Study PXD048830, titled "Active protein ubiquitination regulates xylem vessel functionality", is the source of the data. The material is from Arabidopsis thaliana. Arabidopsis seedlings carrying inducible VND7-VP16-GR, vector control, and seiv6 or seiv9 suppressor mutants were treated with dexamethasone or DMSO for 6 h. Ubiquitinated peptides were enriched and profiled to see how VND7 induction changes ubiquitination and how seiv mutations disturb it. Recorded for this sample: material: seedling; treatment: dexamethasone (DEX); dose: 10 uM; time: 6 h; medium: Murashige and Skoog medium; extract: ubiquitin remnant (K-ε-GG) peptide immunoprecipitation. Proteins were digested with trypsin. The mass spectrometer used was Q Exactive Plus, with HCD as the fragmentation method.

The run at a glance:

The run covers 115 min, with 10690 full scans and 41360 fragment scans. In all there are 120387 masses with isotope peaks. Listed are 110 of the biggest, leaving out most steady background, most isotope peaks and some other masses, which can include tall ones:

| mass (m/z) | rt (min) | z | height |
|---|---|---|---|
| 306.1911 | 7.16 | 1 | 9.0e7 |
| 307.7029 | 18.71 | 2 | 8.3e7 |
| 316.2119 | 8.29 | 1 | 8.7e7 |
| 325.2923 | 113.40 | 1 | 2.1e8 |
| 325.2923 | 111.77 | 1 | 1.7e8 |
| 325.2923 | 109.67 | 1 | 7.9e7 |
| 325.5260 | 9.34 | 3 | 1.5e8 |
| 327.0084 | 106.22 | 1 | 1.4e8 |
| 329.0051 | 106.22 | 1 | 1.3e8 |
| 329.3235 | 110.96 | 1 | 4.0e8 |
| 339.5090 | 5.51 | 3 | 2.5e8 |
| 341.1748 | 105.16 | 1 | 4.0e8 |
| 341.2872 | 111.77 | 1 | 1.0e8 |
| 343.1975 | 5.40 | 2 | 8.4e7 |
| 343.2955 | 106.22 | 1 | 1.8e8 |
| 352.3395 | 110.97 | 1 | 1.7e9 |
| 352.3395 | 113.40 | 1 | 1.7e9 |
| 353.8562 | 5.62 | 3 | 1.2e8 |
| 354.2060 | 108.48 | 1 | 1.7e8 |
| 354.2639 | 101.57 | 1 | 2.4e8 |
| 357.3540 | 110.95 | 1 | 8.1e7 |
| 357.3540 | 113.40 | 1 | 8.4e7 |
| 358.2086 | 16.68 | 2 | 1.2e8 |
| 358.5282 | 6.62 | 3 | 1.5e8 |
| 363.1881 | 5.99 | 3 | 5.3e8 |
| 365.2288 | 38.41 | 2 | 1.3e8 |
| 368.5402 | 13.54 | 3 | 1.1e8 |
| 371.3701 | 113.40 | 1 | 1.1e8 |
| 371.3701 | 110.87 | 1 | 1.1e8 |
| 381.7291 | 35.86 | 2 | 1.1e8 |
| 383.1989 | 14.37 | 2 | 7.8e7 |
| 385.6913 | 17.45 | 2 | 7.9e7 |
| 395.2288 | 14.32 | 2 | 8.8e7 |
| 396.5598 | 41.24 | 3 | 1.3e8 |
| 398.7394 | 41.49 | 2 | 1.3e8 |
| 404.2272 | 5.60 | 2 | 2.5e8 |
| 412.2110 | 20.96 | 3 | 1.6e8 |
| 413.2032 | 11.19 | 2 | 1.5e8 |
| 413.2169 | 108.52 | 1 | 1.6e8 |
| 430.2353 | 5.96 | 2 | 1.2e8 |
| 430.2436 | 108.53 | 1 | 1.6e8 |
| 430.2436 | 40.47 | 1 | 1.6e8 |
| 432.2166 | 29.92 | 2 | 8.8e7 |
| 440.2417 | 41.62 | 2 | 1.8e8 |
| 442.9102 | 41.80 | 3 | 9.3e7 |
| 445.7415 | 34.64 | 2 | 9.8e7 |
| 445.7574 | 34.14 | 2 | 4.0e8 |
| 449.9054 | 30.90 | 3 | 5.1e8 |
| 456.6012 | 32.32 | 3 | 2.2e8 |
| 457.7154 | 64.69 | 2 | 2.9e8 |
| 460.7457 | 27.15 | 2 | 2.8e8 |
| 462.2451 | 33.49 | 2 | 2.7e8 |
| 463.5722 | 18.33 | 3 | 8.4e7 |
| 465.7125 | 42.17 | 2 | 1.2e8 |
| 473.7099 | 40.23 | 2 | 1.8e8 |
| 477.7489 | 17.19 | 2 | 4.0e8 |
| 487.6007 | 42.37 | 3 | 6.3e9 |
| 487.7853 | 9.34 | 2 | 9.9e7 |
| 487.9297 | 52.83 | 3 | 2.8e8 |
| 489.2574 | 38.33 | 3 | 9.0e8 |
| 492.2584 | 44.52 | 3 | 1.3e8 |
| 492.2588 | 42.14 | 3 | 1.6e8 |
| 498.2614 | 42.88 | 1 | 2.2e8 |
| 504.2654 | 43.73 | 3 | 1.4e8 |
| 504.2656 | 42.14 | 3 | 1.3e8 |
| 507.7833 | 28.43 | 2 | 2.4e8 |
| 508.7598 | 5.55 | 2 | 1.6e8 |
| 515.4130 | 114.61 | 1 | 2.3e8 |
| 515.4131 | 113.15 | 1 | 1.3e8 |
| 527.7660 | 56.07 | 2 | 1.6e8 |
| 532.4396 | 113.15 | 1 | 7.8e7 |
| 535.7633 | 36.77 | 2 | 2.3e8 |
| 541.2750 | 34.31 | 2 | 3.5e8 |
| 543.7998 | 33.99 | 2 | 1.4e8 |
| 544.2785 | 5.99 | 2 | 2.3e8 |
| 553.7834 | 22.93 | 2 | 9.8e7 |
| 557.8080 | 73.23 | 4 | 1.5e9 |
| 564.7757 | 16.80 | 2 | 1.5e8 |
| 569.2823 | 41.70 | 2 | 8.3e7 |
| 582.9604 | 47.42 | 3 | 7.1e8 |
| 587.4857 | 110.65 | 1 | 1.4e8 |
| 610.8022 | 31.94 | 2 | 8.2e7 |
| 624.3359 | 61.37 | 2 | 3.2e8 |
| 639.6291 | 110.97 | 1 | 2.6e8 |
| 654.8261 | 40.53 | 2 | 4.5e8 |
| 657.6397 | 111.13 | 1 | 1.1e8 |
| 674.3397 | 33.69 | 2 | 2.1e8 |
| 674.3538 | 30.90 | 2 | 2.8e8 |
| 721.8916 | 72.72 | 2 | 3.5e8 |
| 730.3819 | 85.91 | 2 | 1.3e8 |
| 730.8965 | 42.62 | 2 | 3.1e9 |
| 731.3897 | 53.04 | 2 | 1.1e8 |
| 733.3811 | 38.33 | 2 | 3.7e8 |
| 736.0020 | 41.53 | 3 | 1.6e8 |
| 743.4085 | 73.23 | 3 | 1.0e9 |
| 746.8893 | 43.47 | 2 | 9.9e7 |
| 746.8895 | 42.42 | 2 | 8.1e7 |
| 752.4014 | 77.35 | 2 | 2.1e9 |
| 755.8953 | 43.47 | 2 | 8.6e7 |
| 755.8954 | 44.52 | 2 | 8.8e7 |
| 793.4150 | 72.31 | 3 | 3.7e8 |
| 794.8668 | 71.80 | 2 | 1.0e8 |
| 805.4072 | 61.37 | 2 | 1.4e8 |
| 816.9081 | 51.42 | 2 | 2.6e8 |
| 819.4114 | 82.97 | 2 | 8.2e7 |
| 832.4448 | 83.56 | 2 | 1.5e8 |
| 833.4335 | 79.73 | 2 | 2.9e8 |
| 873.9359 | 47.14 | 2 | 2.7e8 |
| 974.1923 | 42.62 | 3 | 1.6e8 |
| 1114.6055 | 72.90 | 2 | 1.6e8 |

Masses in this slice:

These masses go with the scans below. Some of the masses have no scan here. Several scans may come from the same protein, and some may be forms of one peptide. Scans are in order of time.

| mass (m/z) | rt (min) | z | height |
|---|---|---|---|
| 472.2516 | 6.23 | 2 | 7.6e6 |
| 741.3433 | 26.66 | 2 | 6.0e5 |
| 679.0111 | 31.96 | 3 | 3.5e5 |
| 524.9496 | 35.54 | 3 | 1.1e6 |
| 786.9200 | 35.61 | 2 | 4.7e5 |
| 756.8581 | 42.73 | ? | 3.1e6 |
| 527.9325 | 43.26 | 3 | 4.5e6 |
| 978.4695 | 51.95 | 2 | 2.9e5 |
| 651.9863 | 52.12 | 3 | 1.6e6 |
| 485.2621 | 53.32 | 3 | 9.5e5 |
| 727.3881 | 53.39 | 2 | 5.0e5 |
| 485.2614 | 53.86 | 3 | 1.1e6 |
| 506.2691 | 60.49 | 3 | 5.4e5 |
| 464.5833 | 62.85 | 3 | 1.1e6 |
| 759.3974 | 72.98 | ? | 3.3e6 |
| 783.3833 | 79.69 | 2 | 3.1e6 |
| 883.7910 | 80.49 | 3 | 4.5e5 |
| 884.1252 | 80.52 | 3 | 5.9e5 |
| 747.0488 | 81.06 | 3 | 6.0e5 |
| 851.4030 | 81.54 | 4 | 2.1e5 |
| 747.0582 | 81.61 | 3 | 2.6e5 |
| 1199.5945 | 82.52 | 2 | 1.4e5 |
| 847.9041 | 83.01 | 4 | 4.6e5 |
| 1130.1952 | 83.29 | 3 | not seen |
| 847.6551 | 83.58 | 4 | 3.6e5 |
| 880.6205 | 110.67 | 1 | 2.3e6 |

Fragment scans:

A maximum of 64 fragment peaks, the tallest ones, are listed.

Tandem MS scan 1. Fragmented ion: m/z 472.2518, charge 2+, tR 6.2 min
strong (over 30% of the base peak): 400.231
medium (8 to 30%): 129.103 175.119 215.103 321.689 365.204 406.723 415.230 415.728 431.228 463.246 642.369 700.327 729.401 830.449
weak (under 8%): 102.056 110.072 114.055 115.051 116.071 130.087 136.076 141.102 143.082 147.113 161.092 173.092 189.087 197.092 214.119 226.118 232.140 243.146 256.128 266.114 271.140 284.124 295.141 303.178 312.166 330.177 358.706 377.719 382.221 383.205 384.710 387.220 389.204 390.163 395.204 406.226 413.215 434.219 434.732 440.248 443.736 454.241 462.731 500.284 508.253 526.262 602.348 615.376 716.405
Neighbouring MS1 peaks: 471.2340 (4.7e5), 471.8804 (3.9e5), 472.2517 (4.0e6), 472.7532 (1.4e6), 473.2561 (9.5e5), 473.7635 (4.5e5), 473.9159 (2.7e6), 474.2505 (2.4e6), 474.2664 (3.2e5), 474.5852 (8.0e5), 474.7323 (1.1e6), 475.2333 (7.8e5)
Match: (+42.01)-ATSK(+114.04)PQR
Est. probability: 0.99
Peak labels: y(1) (175.119), y(2) (303.178), y(3) (400.231), y(4) (642.369), y(4)^2 (321.689), y(5) (729.401), y(5)^2 (365.204), y(6) (830.449), y(6)^2 (415.728), b(1) (114.055), b(2) (215.103), y(3)-H2O (382.221), y(3)-NH3 (383.205), y(6)-H2O^2 (406.723), b(2)-H2O (197.092), b(3)-H2O (284.124), b(4)-H2O (526.262), parent-H2O^2 (463.246), int(TS-CO) (161.092), int(TS) (189.087), int(PQ) (226.118), int(SK(+114.04)-H2O) (312.166), int(SK(+114.04)) (330.177), int(TSK(+114.04)-H2O) (413.215), int(TSK(+114.04)) (431.228)

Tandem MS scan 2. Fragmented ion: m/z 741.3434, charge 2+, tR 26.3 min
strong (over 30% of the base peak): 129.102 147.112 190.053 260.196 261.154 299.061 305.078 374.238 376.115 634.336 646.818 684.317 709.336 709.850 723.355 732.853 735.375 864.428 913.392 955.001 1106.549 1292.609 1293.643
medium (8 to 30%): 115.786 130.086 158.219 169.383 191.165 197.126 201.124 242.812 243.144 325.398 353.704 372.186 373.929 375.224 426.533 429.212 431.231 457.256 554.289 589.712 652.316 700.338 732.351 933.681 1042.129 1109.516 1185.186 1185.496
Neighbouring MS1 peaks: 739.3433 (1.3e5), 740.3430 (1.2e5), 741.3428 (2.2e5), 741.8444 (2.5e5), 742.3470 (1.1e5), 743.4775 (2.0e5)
Match: (+42.01)-M(+15.99)DAK(+114.04)ETSATDLK
Est. probability: 0.99
Peak labels: y(1) (147.112), y(2) (260.196), y(3) (375.224), y(6) (634.336), y(7) (735.375), y(8) (864.428), y(9) (1106.549), y(11) (1292.609), y(11)^2 (646.818), b(1) (190.053), b(2) (305.078), b(3) (376.115), y(1)-H2O (129.102), y(1)-NH3 (130.086), parent-CH4SO^2 (709.336), int(K(+114.04)E) (372.186)

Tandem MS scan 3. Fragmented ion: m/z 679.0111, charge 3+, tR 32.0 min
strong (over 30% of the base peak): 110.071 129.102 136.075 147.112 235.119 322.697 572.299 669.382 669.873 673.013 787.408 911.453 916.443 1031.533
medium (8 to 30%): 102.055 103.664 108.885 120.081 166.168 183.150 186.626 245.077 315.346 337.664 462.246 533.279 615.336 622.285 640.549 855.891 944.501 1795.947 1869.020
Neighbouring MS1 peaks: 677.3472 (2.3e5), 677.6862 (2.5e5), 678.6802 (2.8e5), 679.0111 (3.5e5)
Match: HPLNPIDESSSK(+114.04)SNGPLK isolated at M+1
Est. probability: 0.90
Peak labels: y(1) (147.112), y(6) (615.336), y(8) (944.501), y(9) (1031.533), b(2) (235.119), b(4) (462.246), b(7) (787.408), b(8) (916.443), y(1)-H2O (129.102), parent-NH3^3 (673.013), imm. E (102.055), imm. H (110.071)

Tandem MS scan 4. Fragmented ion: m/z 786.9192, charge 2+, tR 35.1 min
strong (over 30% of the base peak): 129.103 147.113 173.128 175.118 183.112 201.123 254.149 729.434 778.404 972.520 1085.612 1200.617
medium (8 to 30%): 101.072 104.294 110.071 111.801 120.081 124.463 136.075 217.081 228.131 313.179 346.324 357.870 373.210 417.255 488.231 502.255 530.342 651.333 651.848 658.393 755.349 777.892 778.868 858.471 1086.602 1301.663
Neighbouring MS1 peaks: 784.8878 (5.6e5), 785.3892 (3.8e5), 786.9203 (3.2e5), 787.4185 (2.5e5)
Match: VTATDINEAQLK(+114.04)R
Est. probability: 0.99
Peak labels: y(1) (175.118), y(2) (417.255), y(3) (530.342), y(4) (658.393), y(5) (729.434), y(6) (858.471), y(7) (972.520), y(8) (1085.612), y(9) (1200.617), y(10) (1301.663), y(10)^2 (651.333), b(2) (201.123), b(4) (373.210), b(5) (488.231), b(2)-H2O (183.112), b(3)-H2O (254.149), a(2) (173.128), parent-NH3^2 (778.404), int(TD) (217.081), imm. Q (101.072)

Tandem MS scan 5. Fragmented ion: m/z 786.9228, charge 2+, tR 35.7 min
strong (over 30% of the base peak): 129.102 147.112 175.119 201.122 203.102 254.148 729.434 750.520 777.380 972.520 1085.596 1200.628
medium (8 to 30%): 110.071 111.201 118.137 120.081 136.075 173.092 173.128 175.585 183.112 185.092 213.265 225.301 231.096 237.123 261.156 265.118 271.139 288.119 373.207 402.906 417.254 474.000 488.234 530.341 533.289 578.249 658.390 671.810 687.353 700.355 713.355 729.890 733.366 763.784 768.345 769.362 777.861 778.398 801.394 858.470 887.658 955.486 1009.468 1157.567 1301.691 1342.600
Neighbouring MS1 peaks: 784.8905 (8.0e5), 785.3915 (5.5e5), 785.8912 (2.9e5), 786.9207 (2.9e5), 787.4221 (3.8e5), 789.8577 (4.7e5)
The same precursor as scan 4. The peaks in common include scan 4's y(3), y(4), y(5), y(6), y(7), y(8), y(9) and y(10).
Match: VTATDINEAQLK(+114.04)R
Est. probability: 0.99
Peak labels: y(1) (175.119), y(2) (417.254), y(3) (530.341), y(4) (658.390), y(5) (729.434), y(6) (858.470), y(7) (972.520), y(8) (1085.596), y(9) (1200.628), y(10) (1301.691), b(2) (201.122), b(4) (373.207), b(5) (488.234), y(7)-NH3 (955.486), b(2)-H2O (183.112), b(3)-H2O (254.148), a(2) (173.128), parent-NH3^2 (778.398), int(TA) (173.092), int(ATD) (288.119)

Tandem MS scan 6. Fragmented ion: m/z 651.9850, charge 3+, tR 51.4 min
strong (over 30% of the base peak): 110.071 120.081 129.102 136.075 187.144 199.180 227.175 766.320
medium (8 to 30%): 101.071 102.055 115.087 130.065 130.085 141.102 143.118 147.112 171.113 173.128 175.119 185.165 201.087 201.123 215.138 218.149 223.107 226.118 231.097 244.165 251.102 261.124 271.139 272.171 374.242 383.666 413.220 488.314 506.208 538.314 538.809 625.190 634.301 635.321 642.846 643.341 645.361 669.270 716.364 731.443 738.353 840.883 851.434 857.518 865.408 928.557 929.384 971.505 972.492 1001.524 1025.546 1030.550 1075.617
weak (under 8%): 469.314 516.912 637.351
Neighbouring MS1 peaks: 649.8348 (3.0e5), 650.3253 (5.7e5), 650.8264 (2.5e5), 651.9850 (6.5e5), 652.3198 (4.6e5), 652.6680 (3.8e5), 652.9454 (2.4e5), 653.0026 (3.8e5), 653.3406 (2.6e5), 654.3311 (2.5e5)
Match: LLK(+114.04)QVAEEYPYKDDE
Est. probability: 0.90
Peak labels: y(4) (506.208), y(5) (669.270), y(6) (766.320), y(6)^2 (383.666), y(7) (929.384), b(2) (227.175), b(3) (469.314), b(10)^2 (643.341), b(11)-NH3^2 (716.364), a(2) (199.180), imm. Q (101.071), imm. E (102.055), imm. Y (136.075)

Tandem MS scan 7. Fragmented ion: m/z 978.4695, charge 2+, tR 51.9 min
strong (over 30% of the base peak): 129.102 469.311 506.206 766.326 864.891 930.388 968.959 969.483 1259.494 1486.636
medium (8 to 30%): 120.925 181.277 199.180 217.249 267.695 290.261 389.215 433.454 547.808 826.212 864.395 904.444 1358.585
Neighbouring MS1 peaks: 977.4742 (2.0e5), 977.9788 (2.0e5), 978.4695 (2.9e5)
Match: LLK(+114.04)Q(+0.98)VAEEYPYKDDE isolated at M+1
Est. probability: 0.55
Peak labels: y(4) (506.206), y(6) (766.326), y(12) (1486.636), y(13)^2 (864.891), b(3) (469.311), b(14)^2 (904.444), a(2) (199.180), parent-H2O^2 (968.959)

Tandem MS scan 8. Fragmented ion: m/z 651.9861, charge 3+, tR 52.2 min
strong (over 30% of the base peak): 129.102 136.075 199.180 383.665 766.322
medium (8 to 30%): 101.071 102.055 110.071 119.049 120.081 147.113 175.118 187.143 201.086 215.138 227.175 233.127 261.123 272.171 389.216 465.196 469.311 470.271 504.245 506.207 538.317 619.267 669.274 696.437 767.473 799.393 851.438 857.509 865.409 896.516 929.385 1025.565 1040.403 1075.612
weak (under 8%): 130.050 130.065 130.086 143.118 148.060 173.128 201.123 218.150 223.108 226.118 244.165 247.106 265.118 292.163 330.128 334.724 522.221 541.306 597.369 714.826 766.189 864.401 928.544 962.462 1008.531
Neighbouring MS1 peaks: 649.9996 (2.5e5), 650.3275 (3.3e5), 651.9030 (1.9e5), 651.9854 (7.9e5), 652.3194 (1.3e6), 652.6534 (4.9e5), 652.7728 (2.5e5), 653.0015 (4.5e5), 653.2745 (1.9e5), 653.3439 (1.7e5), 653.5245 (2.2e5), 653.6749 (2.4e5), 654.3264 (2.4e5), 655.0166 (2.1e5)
Same precursor as scan 6. Shared peaks include that scan's b(2), b(3), y(4), y(5), y(6), y(6)^2 and y(7).
Match: LLK(+114.04)QVAEEYPYKDDE
Est. probability: 0.99
Peak labels: y(1) (148.060), y(4) (506.207), y(5) (669.274), y(6) (766.322), y(6)^2 (383.665), y(7) (929.385), y(7)^2 (465.196), b(2) (227.175), b(3) (469.311), b(4) (597.369), b(5) (696.437), b(6) (767.473), b(7) (896.516), b(8) (1025.565), y(1)-H2O (130.050), b(8)-NH3 (1008.531), a(2) (199.180), int(AE) (201.086), int(YP-CO) (233.127), int(YP) (261.123), int(YK) (292.163), int(AEE) (330.128), int(PYK) (389.216), int(K(+114.04)QV) (470.271), int(PYKD) (504.245), int(YKDD) (522.221), int(K(+114.04)QVA) (541.306), int(PYKDD) (619.267), imm. Q (101.071), imm. E (102.055), imm. Y (136.075)

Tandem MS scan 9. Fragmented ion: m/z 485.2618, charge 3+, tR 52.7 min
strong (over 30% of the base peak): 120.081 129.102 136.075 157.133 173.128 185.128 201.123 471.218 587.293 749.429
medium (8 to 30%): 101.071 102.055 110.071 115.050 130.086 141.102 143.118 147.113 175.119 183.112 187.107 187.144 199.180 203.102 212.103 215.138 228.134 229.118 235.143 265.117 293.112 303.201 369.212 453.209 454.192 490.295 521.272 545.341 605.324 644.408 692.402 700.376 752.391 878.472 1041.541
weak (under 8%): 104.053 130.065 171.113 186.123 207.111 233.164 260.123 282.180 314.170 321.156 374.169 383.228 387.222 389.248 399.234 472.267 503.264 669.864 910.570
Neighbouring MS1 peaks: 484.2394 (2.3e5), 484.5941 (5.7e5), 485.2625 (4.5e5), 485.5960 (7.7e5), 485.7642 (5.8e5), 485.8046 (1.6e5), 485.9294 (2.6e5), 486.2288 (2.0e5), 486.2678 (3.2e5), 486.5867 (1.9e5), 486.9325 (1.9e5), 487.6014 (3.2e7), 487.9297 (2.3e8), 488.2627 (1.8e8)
Match: ALEVYEGFK(+114.04)GVK
Est. probability: 0.99
Peak labels: y(1) (147.113), y(3) (303.201), y(4) (545.341), y(5) (692.402), y(6) (749.429), y(7) (878.472), y(8) (1041.541), y(8)^2 (521.272), b(2) (185.128), b(3) (314.170), y(1)-H2O (129.102), y(1)-NH3 (130.086), a(2) (157.133), int(K(+114.04)GV) (399.234), imm. E (102.055), imm. F (120.081), imm. Y (136.075)

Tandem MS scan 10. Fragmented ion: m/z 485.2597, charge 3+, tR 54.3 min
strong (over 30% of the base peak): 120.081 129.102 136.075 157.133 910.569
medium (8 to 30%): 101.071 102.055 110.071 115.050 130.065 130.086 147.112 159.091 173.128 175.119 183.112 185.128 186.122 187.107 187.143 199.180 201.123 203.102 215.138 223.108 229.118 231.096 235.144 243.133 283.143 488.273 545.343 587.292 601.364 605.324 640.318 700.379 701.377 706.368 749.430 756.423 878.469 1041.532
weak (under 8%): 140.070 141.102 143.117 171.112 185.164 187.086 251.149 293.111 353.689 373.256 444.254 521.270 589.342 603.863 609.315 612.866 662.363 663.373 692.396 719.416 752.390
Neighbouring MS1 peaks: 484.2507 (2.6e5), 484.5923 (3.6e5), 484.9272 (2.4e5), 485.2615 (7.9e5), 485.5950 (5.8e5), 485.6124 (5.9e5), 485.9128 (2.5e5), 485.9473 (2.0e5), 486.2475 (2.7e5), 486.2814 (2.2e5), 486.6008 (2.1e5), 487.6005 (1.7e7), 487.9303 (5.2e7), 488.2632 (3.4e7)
Same precursor as scan 9, but 2 min later. The peaks in common include scan 9's b(2), y(1), y(4), y(6), y(7), y(8) and y(8)^2.
Match: ALEVYEGFK(+114.04)GVK
Est. probability: 0.99
Peak labels: y(1) (147.112), y(4) (545.343), y(6) (749.430), y(7) (878.469), y(8) (1041.532), y(8)^2 (521.270), b(2) (185.128), y(1)-H2O (129.102), y(1)-NH3 (130.086), a(2) (157.133), imm. E (102.055), imm. F (120.081), imm. Y (136.075)

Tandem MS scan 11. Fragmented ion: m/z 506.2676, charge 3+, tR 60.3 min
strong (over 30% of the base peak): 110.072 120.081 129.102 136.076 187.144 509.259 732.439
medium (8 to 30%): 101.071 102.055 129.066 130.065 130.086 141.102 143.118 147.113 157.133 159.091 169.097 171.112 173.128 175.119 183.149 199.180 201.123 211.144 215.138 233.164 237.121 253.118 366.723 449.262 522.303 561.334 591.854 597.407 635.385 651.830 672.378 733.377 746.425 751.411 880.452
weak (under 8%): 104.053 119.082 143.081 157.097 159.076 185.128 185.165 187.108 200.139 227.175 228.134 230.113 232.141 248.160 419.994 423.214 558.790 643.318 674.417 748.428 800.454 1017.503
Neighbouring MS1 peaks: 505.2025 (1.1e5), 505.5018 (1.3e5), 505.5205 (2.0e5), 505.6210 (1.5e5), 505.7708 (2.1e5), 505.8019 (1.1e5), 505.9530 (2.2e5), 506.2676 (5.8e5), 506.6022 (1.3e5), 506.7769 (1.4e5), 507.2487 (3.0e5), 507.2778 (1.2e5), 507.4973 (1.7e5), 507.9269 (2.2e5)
Match: TIWVHFGVNSGATK
Est. probability: 0.99
Peak labels: y(1) (147.113), y(2) (248.160), y(8) (733.377), y(9) (880.452), y(10) (1017.503), y(10)^2 (509.259), y(11)^2 (558.790), y(12)^2 (651.830), b(2) (215.138), y(1)-H2O (129.102), y(1)-NH3 (130.086), y(12)-NH3^2 (643.318), a(2) (187.144), int(GAT) (230.113), int(WVH) (423.214), imm. H (110.072), imm. F (120.081), imm. W (159.091)

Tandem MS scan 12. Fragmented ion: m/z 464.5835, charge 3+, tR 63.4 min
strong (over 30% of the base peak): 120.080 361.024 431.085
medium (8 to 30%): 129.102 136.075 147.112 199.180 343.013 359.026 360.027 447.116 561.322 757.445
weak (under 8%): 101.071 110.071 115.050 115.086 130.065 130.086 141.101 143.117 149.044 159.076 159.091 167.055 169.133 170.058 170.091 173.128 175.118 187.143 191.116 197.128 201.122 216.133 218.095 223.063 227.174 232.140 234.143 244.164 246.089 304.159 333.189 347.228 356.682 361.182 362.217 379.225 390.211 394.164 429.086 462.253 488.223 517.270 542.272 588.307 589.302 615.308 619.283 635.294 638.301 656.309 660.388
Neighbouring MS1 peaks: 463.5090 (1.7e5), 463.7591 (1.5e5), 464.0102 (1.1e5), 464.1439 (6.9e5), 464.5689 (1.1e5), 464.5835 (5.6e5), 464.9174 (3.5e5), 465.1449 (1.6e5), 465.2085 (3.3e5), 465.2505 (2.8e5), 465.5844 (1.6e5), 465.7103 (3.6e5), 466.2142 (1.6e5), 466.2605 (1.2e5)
Match: NMK(+114.04)FPVVDLSK
Est. probability: 0.99
Peak labels: y(1) (147.112), y(2) (234.143), y(3) (347.228), y(4) (462.253), y(5) (561.322), y(6) (660.388), y(7) (757.445), y(7)^2 (379.225), b(2) (246.089), b(3) (488.223), b(4) (635.294), y(1)-H2O (129.102), y(1)-NH3 (130.086), y(2)-H2O (216.133), a(2) (218.095), imm. F (120.080)

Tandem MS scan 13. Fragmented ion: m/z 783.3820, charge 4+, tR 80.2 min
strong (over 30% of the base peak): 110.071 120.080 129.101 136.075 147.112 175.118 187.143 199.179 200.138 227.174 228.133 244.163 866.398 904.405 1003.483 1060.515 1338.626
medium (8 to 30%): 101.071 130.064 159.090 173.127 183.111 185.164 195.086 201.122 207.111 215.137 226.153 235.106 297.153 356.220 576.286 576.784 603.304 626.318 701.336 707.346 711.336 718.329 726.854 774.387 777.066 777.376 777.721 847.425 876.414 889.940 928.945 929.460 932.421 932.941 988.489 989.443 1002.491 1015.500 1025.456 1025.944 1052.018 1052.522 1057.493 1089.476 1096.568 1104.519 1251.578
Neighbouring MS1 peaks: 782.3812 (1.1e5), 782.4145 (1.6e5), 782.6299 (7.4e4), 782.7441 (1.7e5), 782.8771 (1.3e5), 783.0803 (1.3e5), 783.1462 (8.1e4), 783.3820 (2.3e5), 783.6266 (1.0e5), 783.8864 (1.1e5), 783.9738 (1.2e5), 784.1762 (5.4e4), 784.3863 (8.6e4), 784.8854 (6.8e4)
Match: ILEIK(+114.04)Q(+0.98)IEADMSNTAEWEQRPTQER
Est. probability: 0.30
Alternatives: ILEIK(+114.04)QIEADMSNTAEWEQRPTQER isolated at M+1 (0.15)
Either deamidation, or the instrument picked a heavier isotope.
Peak labels under the best match: y(1) (175.118), y(14)^2 (866.398), y(16)^2 (989.443), y(18)^2 (1089.476), b(2) (227.174), b(3) (356.220), b(10)-NH3^2 (626.318), a(2) (199.179), imm. Q (101.071), imm. W (159.090)

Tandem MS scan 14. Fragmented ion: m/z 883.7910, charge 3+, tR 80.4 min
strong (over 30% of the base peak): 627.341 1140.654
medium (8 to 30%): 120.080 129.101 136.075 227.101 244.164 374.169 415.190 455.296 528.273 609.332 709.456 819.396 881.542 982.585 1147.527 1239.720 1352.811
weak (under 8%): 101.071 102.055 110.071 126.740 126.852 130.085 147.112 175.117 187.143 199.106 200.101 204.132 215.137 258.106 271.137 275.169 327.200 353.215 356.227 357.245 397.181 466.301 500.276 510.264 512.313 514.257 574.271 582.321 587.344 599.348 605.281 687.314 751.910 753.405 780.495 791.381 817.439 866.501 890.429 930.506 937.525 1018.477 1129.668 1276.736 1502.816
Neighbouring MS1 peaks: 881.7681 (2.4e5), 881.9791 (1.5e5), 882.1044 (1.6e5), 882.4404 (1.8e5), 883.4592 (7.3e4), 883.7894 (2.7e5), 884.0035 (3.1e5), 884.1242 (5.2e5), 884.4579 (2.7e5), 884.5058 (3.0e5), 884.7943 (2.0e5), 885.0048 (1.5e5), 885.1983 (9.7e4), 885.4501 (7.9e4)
Match: IK(+114.04)GYGDAAQEPEFFTTAPALAIPK
Est. probability: 0.99
Peak labels: y(1) (147.112), y(2) (244.164), y(3) (357.245), y(7) (709.456), y(8) (780.495), y(9) (881.542), y(10) (982.585), y(11) (1129.668), y(12) (1276.736), y(14) (1502.816), y(14)^2 (751.910), b(2) (356.227), b(7) (819.396), b(8) (890.429), b(9) (1018.477), b(10) (1147.527), b(10)^2 (574.271), b(12)^2 (687.314), y(1)-H2O (129.101), y(1)-NH3 (130.085), int(DAA) (258.106), int(AAQ) (271.137), int(APAL) (353.215), int(PEF) (374.169), int(PALAI) (466.301), imm. Q (101.071), imm. E (102.055), imm. F (120.080), imm. Y (136.075)

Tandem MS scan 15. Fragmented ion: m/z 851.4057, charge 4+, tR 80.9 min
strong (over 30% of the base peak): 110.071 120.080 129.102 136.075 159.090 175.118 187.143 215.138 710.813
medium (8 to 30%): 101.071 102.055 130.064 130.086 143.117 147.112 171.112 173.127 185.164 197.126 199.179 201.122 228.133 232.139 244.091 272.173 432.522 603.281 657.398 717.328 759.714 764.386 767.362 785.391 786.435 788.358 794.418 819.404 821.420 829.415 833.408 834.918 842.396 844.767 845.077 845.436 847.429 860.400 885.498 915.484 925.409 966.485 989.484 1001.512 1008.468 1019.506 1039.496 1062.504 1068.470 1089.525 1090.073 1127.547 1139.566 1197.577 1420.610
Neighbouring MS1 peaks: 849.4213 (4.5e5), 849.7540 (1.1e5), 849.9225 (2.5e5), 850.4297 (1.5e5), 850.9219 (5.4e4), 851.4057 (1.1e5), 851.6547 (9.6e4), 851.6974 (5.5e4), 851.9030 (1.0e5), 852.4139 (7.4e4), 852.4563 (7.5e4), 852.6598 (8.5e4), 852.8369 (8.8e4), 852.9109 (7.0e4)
Match: LSDLTALHASSEEVTEWIGK(+114.04)DAM(+15.99)ANANDAGR
Est. probability: 0.90
Peak labels: y(1) (175.118), y(2) (232.139), y(6) (603.281), y(7) (717.328), y(8) (788.358), y(13) (1420.610), y(13)^2 (710.813), y(14)^2 (767.362), y(15)^2 (860.400), b(2) (201.122), b(16)^2 (842.396), b(16)-H2O^2 (833.408), a(2) (173.127), int(DAG) (244.091), imm. E (102.055), imm. H (110.071), imm. W (159.090)

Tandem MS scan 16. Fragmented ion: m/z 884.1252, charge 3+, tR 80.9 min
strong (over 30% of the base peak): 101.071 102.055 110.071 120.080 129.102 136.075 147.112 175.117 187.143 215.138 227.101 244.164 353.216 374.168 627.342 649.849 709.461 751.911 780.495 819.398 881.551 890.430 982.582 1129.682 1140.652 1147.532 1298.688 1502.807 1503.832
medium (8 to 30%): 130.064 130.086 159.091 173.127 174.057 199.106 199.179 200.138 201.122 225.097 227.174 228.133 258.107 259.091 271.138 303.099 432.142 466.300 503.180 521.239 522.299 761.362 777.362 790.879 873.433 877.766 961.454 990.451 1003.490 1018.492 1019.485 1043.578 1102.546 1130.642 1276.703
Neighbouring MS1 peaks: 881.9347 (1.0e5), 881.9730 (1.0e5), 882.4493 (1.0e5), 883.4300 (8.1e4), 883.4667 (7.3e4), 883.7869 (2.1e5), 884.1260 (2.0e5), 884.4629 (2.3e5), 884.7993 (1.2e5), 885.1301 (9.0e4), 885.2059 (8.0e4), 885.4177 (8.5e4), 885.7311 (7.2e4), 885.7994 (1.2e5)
Match: IK(+114.04)GYGDAAQEPEFFTTAPALAIPK isolated at M+1
Est. probability: 0.99
Peak labels: y(1) (147.112), y(2) (244.164), y(7) (709.461), y(8) (780.495), y(9) (881.551), y(10) (982.582), y(14) (1502.807), y(14)^2 (751.911), b(7) (819.398), b(8) (890.430), b(9) (1018.492), b(10) (1147.532), b(18)^2 (1019.485), y(1)-H2O (129.102), y(1)-NH3 (130.086), b(20)-H2O^2 (1102.546), int(DAA) (258.107), int(AAQ) (271.138), int(APAL) (353.216), int(PEF) (374.168), int(PALAI) (466.300), int(PEFF) (521.239), imm. Q (101.071), imm. E (102.055), imm. F (120.080), imm. Y (136.075)

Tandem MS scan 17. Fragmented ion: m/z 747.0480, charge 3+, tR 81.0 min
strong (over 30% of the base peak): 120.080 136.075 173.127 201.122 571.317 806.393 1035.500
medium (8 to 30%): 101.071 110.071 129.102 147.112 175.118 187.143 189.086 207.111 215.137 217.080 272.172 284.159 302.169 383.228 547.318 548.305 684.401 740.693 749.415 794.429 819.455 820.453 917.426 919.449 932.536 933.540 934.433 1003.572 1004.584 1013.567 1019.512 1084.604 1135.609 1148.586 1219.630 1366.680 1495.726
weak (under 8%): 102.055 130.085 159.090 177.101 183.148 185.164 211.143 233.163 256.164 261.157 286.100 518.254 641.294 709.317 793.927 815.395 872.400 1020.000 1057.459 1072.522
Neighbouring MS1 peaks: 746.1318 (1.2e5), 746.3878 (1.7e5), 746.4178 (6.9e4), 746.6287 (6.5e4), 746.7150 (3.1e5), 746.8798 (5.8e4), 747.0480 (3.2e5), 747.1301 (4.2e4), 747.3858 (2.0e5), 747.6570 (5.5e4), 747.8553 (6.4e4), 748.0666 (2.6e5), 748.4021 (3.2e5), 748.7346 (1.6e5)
Match: TDSFLSPYEIASK(+114.04)LPTTPR isolated at M+2
Est. probability: 0.85
Peak labels: y(1) (175.118), y(2) (272.172), y(5) (571.317), y(6) (684.401), y(8) (1013.567), y(9) (1084.604), y(13)^2 (793.927), b(2) (217.080), b(3)-H2O (286.100), a(2) (189.086), imm. E (102.055), imm. F (120.080), imm. Y (136.075), y(13)^2 M+1 (794.429)

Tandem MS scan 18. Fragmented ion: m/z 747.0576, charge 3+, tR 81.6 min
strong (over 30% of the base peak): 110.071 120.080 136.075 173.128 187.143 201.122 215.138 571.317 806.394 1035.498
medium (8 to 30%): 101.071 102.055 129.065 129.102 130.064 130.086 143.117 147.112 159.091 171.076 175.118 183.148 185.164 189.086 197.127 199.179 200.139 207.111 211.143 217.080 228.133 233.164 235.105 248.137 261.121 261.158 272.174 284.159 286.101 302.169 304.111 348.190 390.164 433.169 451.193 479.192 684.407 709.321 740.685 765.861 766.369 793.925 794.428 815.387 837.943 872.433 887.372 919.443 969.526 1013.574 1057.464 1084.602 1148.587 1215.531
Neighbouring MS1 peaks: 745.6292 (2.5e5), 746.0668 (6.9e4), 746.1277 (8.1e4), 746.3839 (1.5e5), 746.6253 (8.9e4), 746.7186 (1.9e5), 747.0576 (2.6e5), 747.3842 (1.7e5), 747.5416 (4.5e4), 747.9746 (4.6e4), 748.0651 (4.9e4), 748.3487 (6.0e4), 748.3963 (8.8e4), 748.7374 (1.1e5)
Match: TDSFLSPYEIASK(+114.04)LPTTPR isolated at M+2
Est. probability: 0.99
Peak labels: y(1) (175.118), y(2) (272.174), y(5) (571.317), y(6) (684.407), y(8) (1013.574), y(9) (1084.602), y(13)^2 (793.925), b(2) (217.080), b(3) (304.111), b(3)-H2O (286.101), b(4)-H2O (433.169), a(2) (189.086), int(SFL) (348.190), int(PYE) (390.164), imm. E (102.055), imm. F (120.080), imm. Y (136.075), y(13)^2 M+1 (794.428)

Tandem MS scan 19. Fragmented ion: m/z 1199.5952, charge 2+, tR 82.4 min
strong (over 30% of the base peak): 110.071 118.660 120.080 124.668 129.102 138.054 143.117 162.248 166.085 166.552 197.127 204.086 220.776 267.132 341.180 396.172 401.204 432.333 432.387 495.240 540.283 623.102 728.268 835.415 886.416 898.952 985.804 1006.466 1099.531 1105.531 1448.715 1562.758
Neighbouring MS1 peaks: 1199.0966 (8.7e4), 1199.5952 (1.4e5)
Match: FAAMK(+114.04)NASAVTELNPTAAVETF isolated at M+1
Est. probability: 0.90
Peak labels: y(1) (166.085), y(2) (267.132), y(3) (396.172), y(4) (495.240), y(8) (835.415), b(9) (1006.466), b(10) (1105.531), b(13) (1448.715), b(14) (1562.758), int(PTAA) (341.180), imm. F (120.080)

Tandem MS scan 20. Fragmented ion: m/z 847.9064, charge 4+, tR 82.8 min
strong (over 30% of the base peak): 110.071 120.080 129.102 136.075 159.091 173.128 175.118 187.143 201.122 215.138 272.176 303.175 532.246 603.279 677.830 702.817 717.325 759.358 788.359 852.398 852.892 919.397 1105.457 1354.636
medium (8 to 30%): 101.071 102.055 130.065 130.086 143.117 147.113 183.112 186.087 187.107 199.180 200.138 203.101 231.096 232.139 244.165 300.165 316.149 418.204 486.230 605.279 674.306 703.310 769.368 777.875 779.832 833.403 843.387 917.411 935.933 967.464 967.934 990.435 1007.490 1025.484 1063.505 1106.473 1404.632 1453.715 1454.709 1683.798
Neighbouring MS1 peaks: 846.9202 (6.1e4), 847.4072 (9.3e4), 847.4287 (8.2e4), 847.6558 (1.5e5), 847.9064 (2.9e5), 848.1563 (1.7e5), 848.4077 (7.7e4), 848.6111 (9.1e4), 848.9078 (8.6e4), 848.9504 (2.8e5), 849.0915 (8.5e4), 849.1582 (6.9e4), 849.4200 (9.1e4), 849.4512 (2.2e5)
Match: LSDLTALHASSEEVTEWIGK(+114.04)DAMANANDAGR isolated at M+2
Est. probability: 0.99
Peak labels: y(1) (175.118), y(2) (232.139), y(3) (303.175), y(4) (418.204), y(5) (532.246), y(6) (603.279), y(7) (717.325), y(8) (788.359), y(9) (919.397), y(10) (990.435), y(11) (1105.457), y(12)^2 (674.306), y(13) (1404.632), y(13)^2 (702.817), y(14)^2 (759.358), y(15)^2 (852.398), b(2) (201.122), b(3) (316.149), b(13) (1354.636), b(13)^2 (677.830), b(14) (1453.715), b(15)^2 (777.875), b(16) (1683.798), y(15)-H2O^2 (843.387), b(2)-H2O (183.112), b(16)-H2O^2 (833.403), a(2) (173.128), int(AN) (186.087), int(LT-CO) (187.143), int(TE-CO) (203.101), int(LT) (215.138), int(TE) (231.096), int(GK(+114.04)) (300.165), int(EWIG) (486.230), imm. E (102.055), imm. H (110.071), imm. W (159.091), y(15)^2 M+1 (852.892), b(14) M+1 (1454.709)

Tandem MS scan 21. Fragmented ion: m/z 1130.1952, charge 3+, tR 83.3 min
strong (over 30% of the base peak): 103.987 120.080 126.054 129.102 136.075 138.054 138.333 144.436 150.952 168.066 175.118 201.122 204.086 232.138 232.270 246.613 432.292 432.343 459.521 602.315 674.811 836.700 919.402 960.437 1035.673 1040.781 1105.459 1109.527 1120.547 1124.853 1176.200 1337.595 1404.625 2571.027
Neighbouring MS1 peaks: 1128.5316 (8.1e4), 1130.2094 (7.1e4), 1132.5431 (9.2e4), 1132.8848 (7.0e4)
Match: LSDLTALHASSEEVTEWIGK(+114.04)DAMANANDAGR isolated at M+2
Est. probability: 0.60
Peak labels: y(1) (175.118), y(2) (232.138), y(9) (919.402), y(11) (1105.459), y(13) (1404.625), b(2) (201.122)

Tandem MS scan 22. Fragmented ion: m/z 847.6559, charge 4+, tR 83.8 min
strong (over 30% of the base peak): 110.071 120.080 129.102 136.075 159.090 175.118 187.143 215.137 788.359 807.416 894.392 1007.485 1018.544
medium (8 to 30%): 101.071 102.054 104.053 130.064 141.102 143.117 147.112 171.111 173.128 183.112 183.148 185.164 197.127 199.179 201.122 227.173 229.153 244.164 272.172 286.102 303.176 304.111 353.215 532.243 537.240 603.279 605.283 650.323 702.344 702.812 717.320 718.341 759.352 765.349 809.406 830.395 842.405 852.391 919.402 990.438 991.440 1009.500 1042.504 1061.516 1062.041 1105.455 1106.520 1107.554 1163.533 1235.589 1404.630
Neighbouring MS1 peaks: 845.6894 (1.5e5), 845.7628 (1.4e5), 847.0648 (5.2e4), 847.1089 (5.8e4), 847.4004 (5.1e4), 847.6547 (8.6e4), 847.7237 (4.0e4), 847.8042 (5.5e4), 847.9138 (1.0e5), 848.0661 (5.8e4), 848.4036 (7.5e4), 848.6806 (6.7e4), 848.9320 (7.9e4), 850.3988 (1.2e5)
Match: LSDLTALHASSEEVTEWIGK(+114.04)DAMANANDAGR isolated at M+1
Est. probability: 0.90
Peak labels: y(1) (175.118), y(3) (303.176), y(5) (532.243), y(6) (603.279), y(7) (717.320), y(8) (788.359), y(9) (919.402), y(10) (990.438), y(11) (1105.455), y(13) (1404.630), y(13)^2 (702.812), y(14)^2 (759.352), y(15)^2 (852.391), b(2) (201.122), b(16)^2 (842.405), b(2)-H2O (183.112), a(2) (173.128), int(SSE-H2O) (286.102), int(SSE) (304.111), imm. E (102.054), imm. M (104.053), imm. H (110.071), imm. W (159.090), y(10) M+1 (991.440)

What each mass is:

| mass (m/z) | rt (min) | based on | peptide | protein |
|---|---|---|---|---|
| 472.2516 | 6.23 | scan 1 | (+42.01)-ATSK(+114.04)PQR | PUB1 |
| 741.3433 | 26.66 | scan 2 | (+42.01)-M(+15.99)DAK(+114.04)ETSATDLK | SPDSYN1 |
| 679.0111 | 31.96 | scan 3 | HPLNPIDESSSK(+114.04)SNGPLK isolated at M+1 | SPDSYN1 |
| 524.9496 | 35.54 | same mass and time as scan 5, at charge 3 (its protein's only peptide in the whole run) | VTATDINEAQLK(+114.04)R | S-adenosyl-L-methionine-dependent methyltransferases superfamily protein (F4I0B5) (rests on one peptide) |
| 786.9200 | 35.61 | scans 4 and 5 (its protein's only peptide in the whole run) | VTATDINEAQLK(+114.04)R | S-adenosyl-L-methionine-dependent methyltransferases superfamily protein (F4I0B5) (rests on one peptide) |
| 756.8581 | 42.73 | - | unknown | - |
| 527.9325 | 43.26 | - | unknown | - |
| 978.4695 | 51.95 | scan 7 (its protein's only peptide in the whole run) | LLK(+114.04)Q(+0.98)VAEEYPYKDDE isolated at M+1 (uncertain) | TRAPPC3, if the peptide is right (rests on one peptide) |
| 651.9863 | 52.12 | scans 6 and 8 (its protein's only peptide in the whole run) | LLK(+114.04)QVAEEYPYKDDE | TRAPPC3 (rests on one peptide) |
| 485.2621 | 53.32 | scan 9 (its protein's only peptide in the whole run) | ALEVYEGFK(+114.04)GVK | IGMT1 (rests on one peptide) |
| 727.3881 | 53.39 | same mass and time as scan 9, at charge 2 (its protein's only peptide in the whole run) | ALEVYEGFK(+114.04)GVK | IGMT1 (rests on one peptide) |
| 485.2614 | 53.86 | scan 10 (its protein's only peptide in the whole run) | ALEVYEGFK(+114.04)GVK | IGMT1 (rests on one peptide) |
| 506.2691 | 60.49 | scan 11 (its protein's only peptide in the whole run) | TIWVHFGVNSGATK | Pyrrolidone-carboxylate peptidase (A0A654EUU9) (rests on one peptide) |
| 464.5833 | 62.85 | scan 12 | NMK(+114.04)FPVVDLSK | ACO2 |
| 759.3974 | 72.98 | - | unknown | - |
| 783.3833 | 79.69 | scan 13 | ILEIK(+114.04)Q(+0.98)IEADMSNTAEWEQRPTQER (only a guess) | PUB1, if the peptide is right |
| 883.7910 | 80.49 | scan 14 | IK(+114.04)GYGDAAQEPEFFTTAPALAIPK | ACCT2 |
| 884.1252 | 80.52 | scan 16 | IK(+114.04)GYGDAAQEPEFFTTAPALAIPK isolated at M+1 | ACCT2 |
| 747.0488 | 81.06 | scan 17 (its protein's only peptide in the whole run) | TDSFLSPYEIASK(+114.04)LPTTPR isolated at M+2 | IGMT1 (rests on one peptide) |
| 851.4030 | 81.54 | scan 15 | LSDLTALHASSEEVTEWIGK(+114.04)DAM(+15.99)ANANDAGR | PUB1 |
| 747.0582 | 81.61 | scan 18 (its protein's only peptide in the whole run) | TDSFLSPYEIASK(+114.04)LPTTPR isolated at M+2 | IGMT1 (rests on one peptide) |
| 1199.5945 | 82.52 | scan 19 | FAAMK(+114.04)NASAVTELNPTAAVETF isolated at M+1 | ACO2 |
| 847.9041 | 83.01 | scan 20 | LSDLTALHASSEEVTEWIGK(+114.04)DAMANANDAGR isolated at M+2 | PUB1 |
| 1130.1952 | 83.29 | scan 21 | LSDLTALHASSEEVTEWIGK(+114.04)DAMANANDAGR isolated at M+2 (uncertain) | PUB1, if the peptide is right |
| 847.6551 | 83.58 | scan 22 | LSDLTALHASSEEVTEWIGK(+114.04)DAMANANDAGR isolated at M+1 | PUB1 |
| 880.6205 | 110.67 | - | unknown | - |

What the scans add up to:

- Scans 1, 15, 20 and 22: 2 peptides of Probable ubiquitin conjugation factor E4 (PUB1, Q9LF41). These scans cover residues 2-8 and 405-435 of its 1038 residues. Scans 13 and 21 may belong here too.
- Scans 2 and 3: 2 peptides of Spermidine synthase 1 (SPDSYN1, Q9ZUB3). These scans cover residues 1-12 and 291-308 of its 334 residues.
- Scans 9, 10, 17 and 18: 2 peptides of Indole glucosinolate O-methyltransferase 1 (IGMT1, Q9LPU5). These scans cover residues 61-79 and 200-211 of its 373 residues.
- Scans 12 and 19: 2 peptides of 1-aminocyclopropane-1-carboxylate oxidase 2 (ACO2, Q41931). These scans cover residues 4-14 and 299-320 of its 320 residues.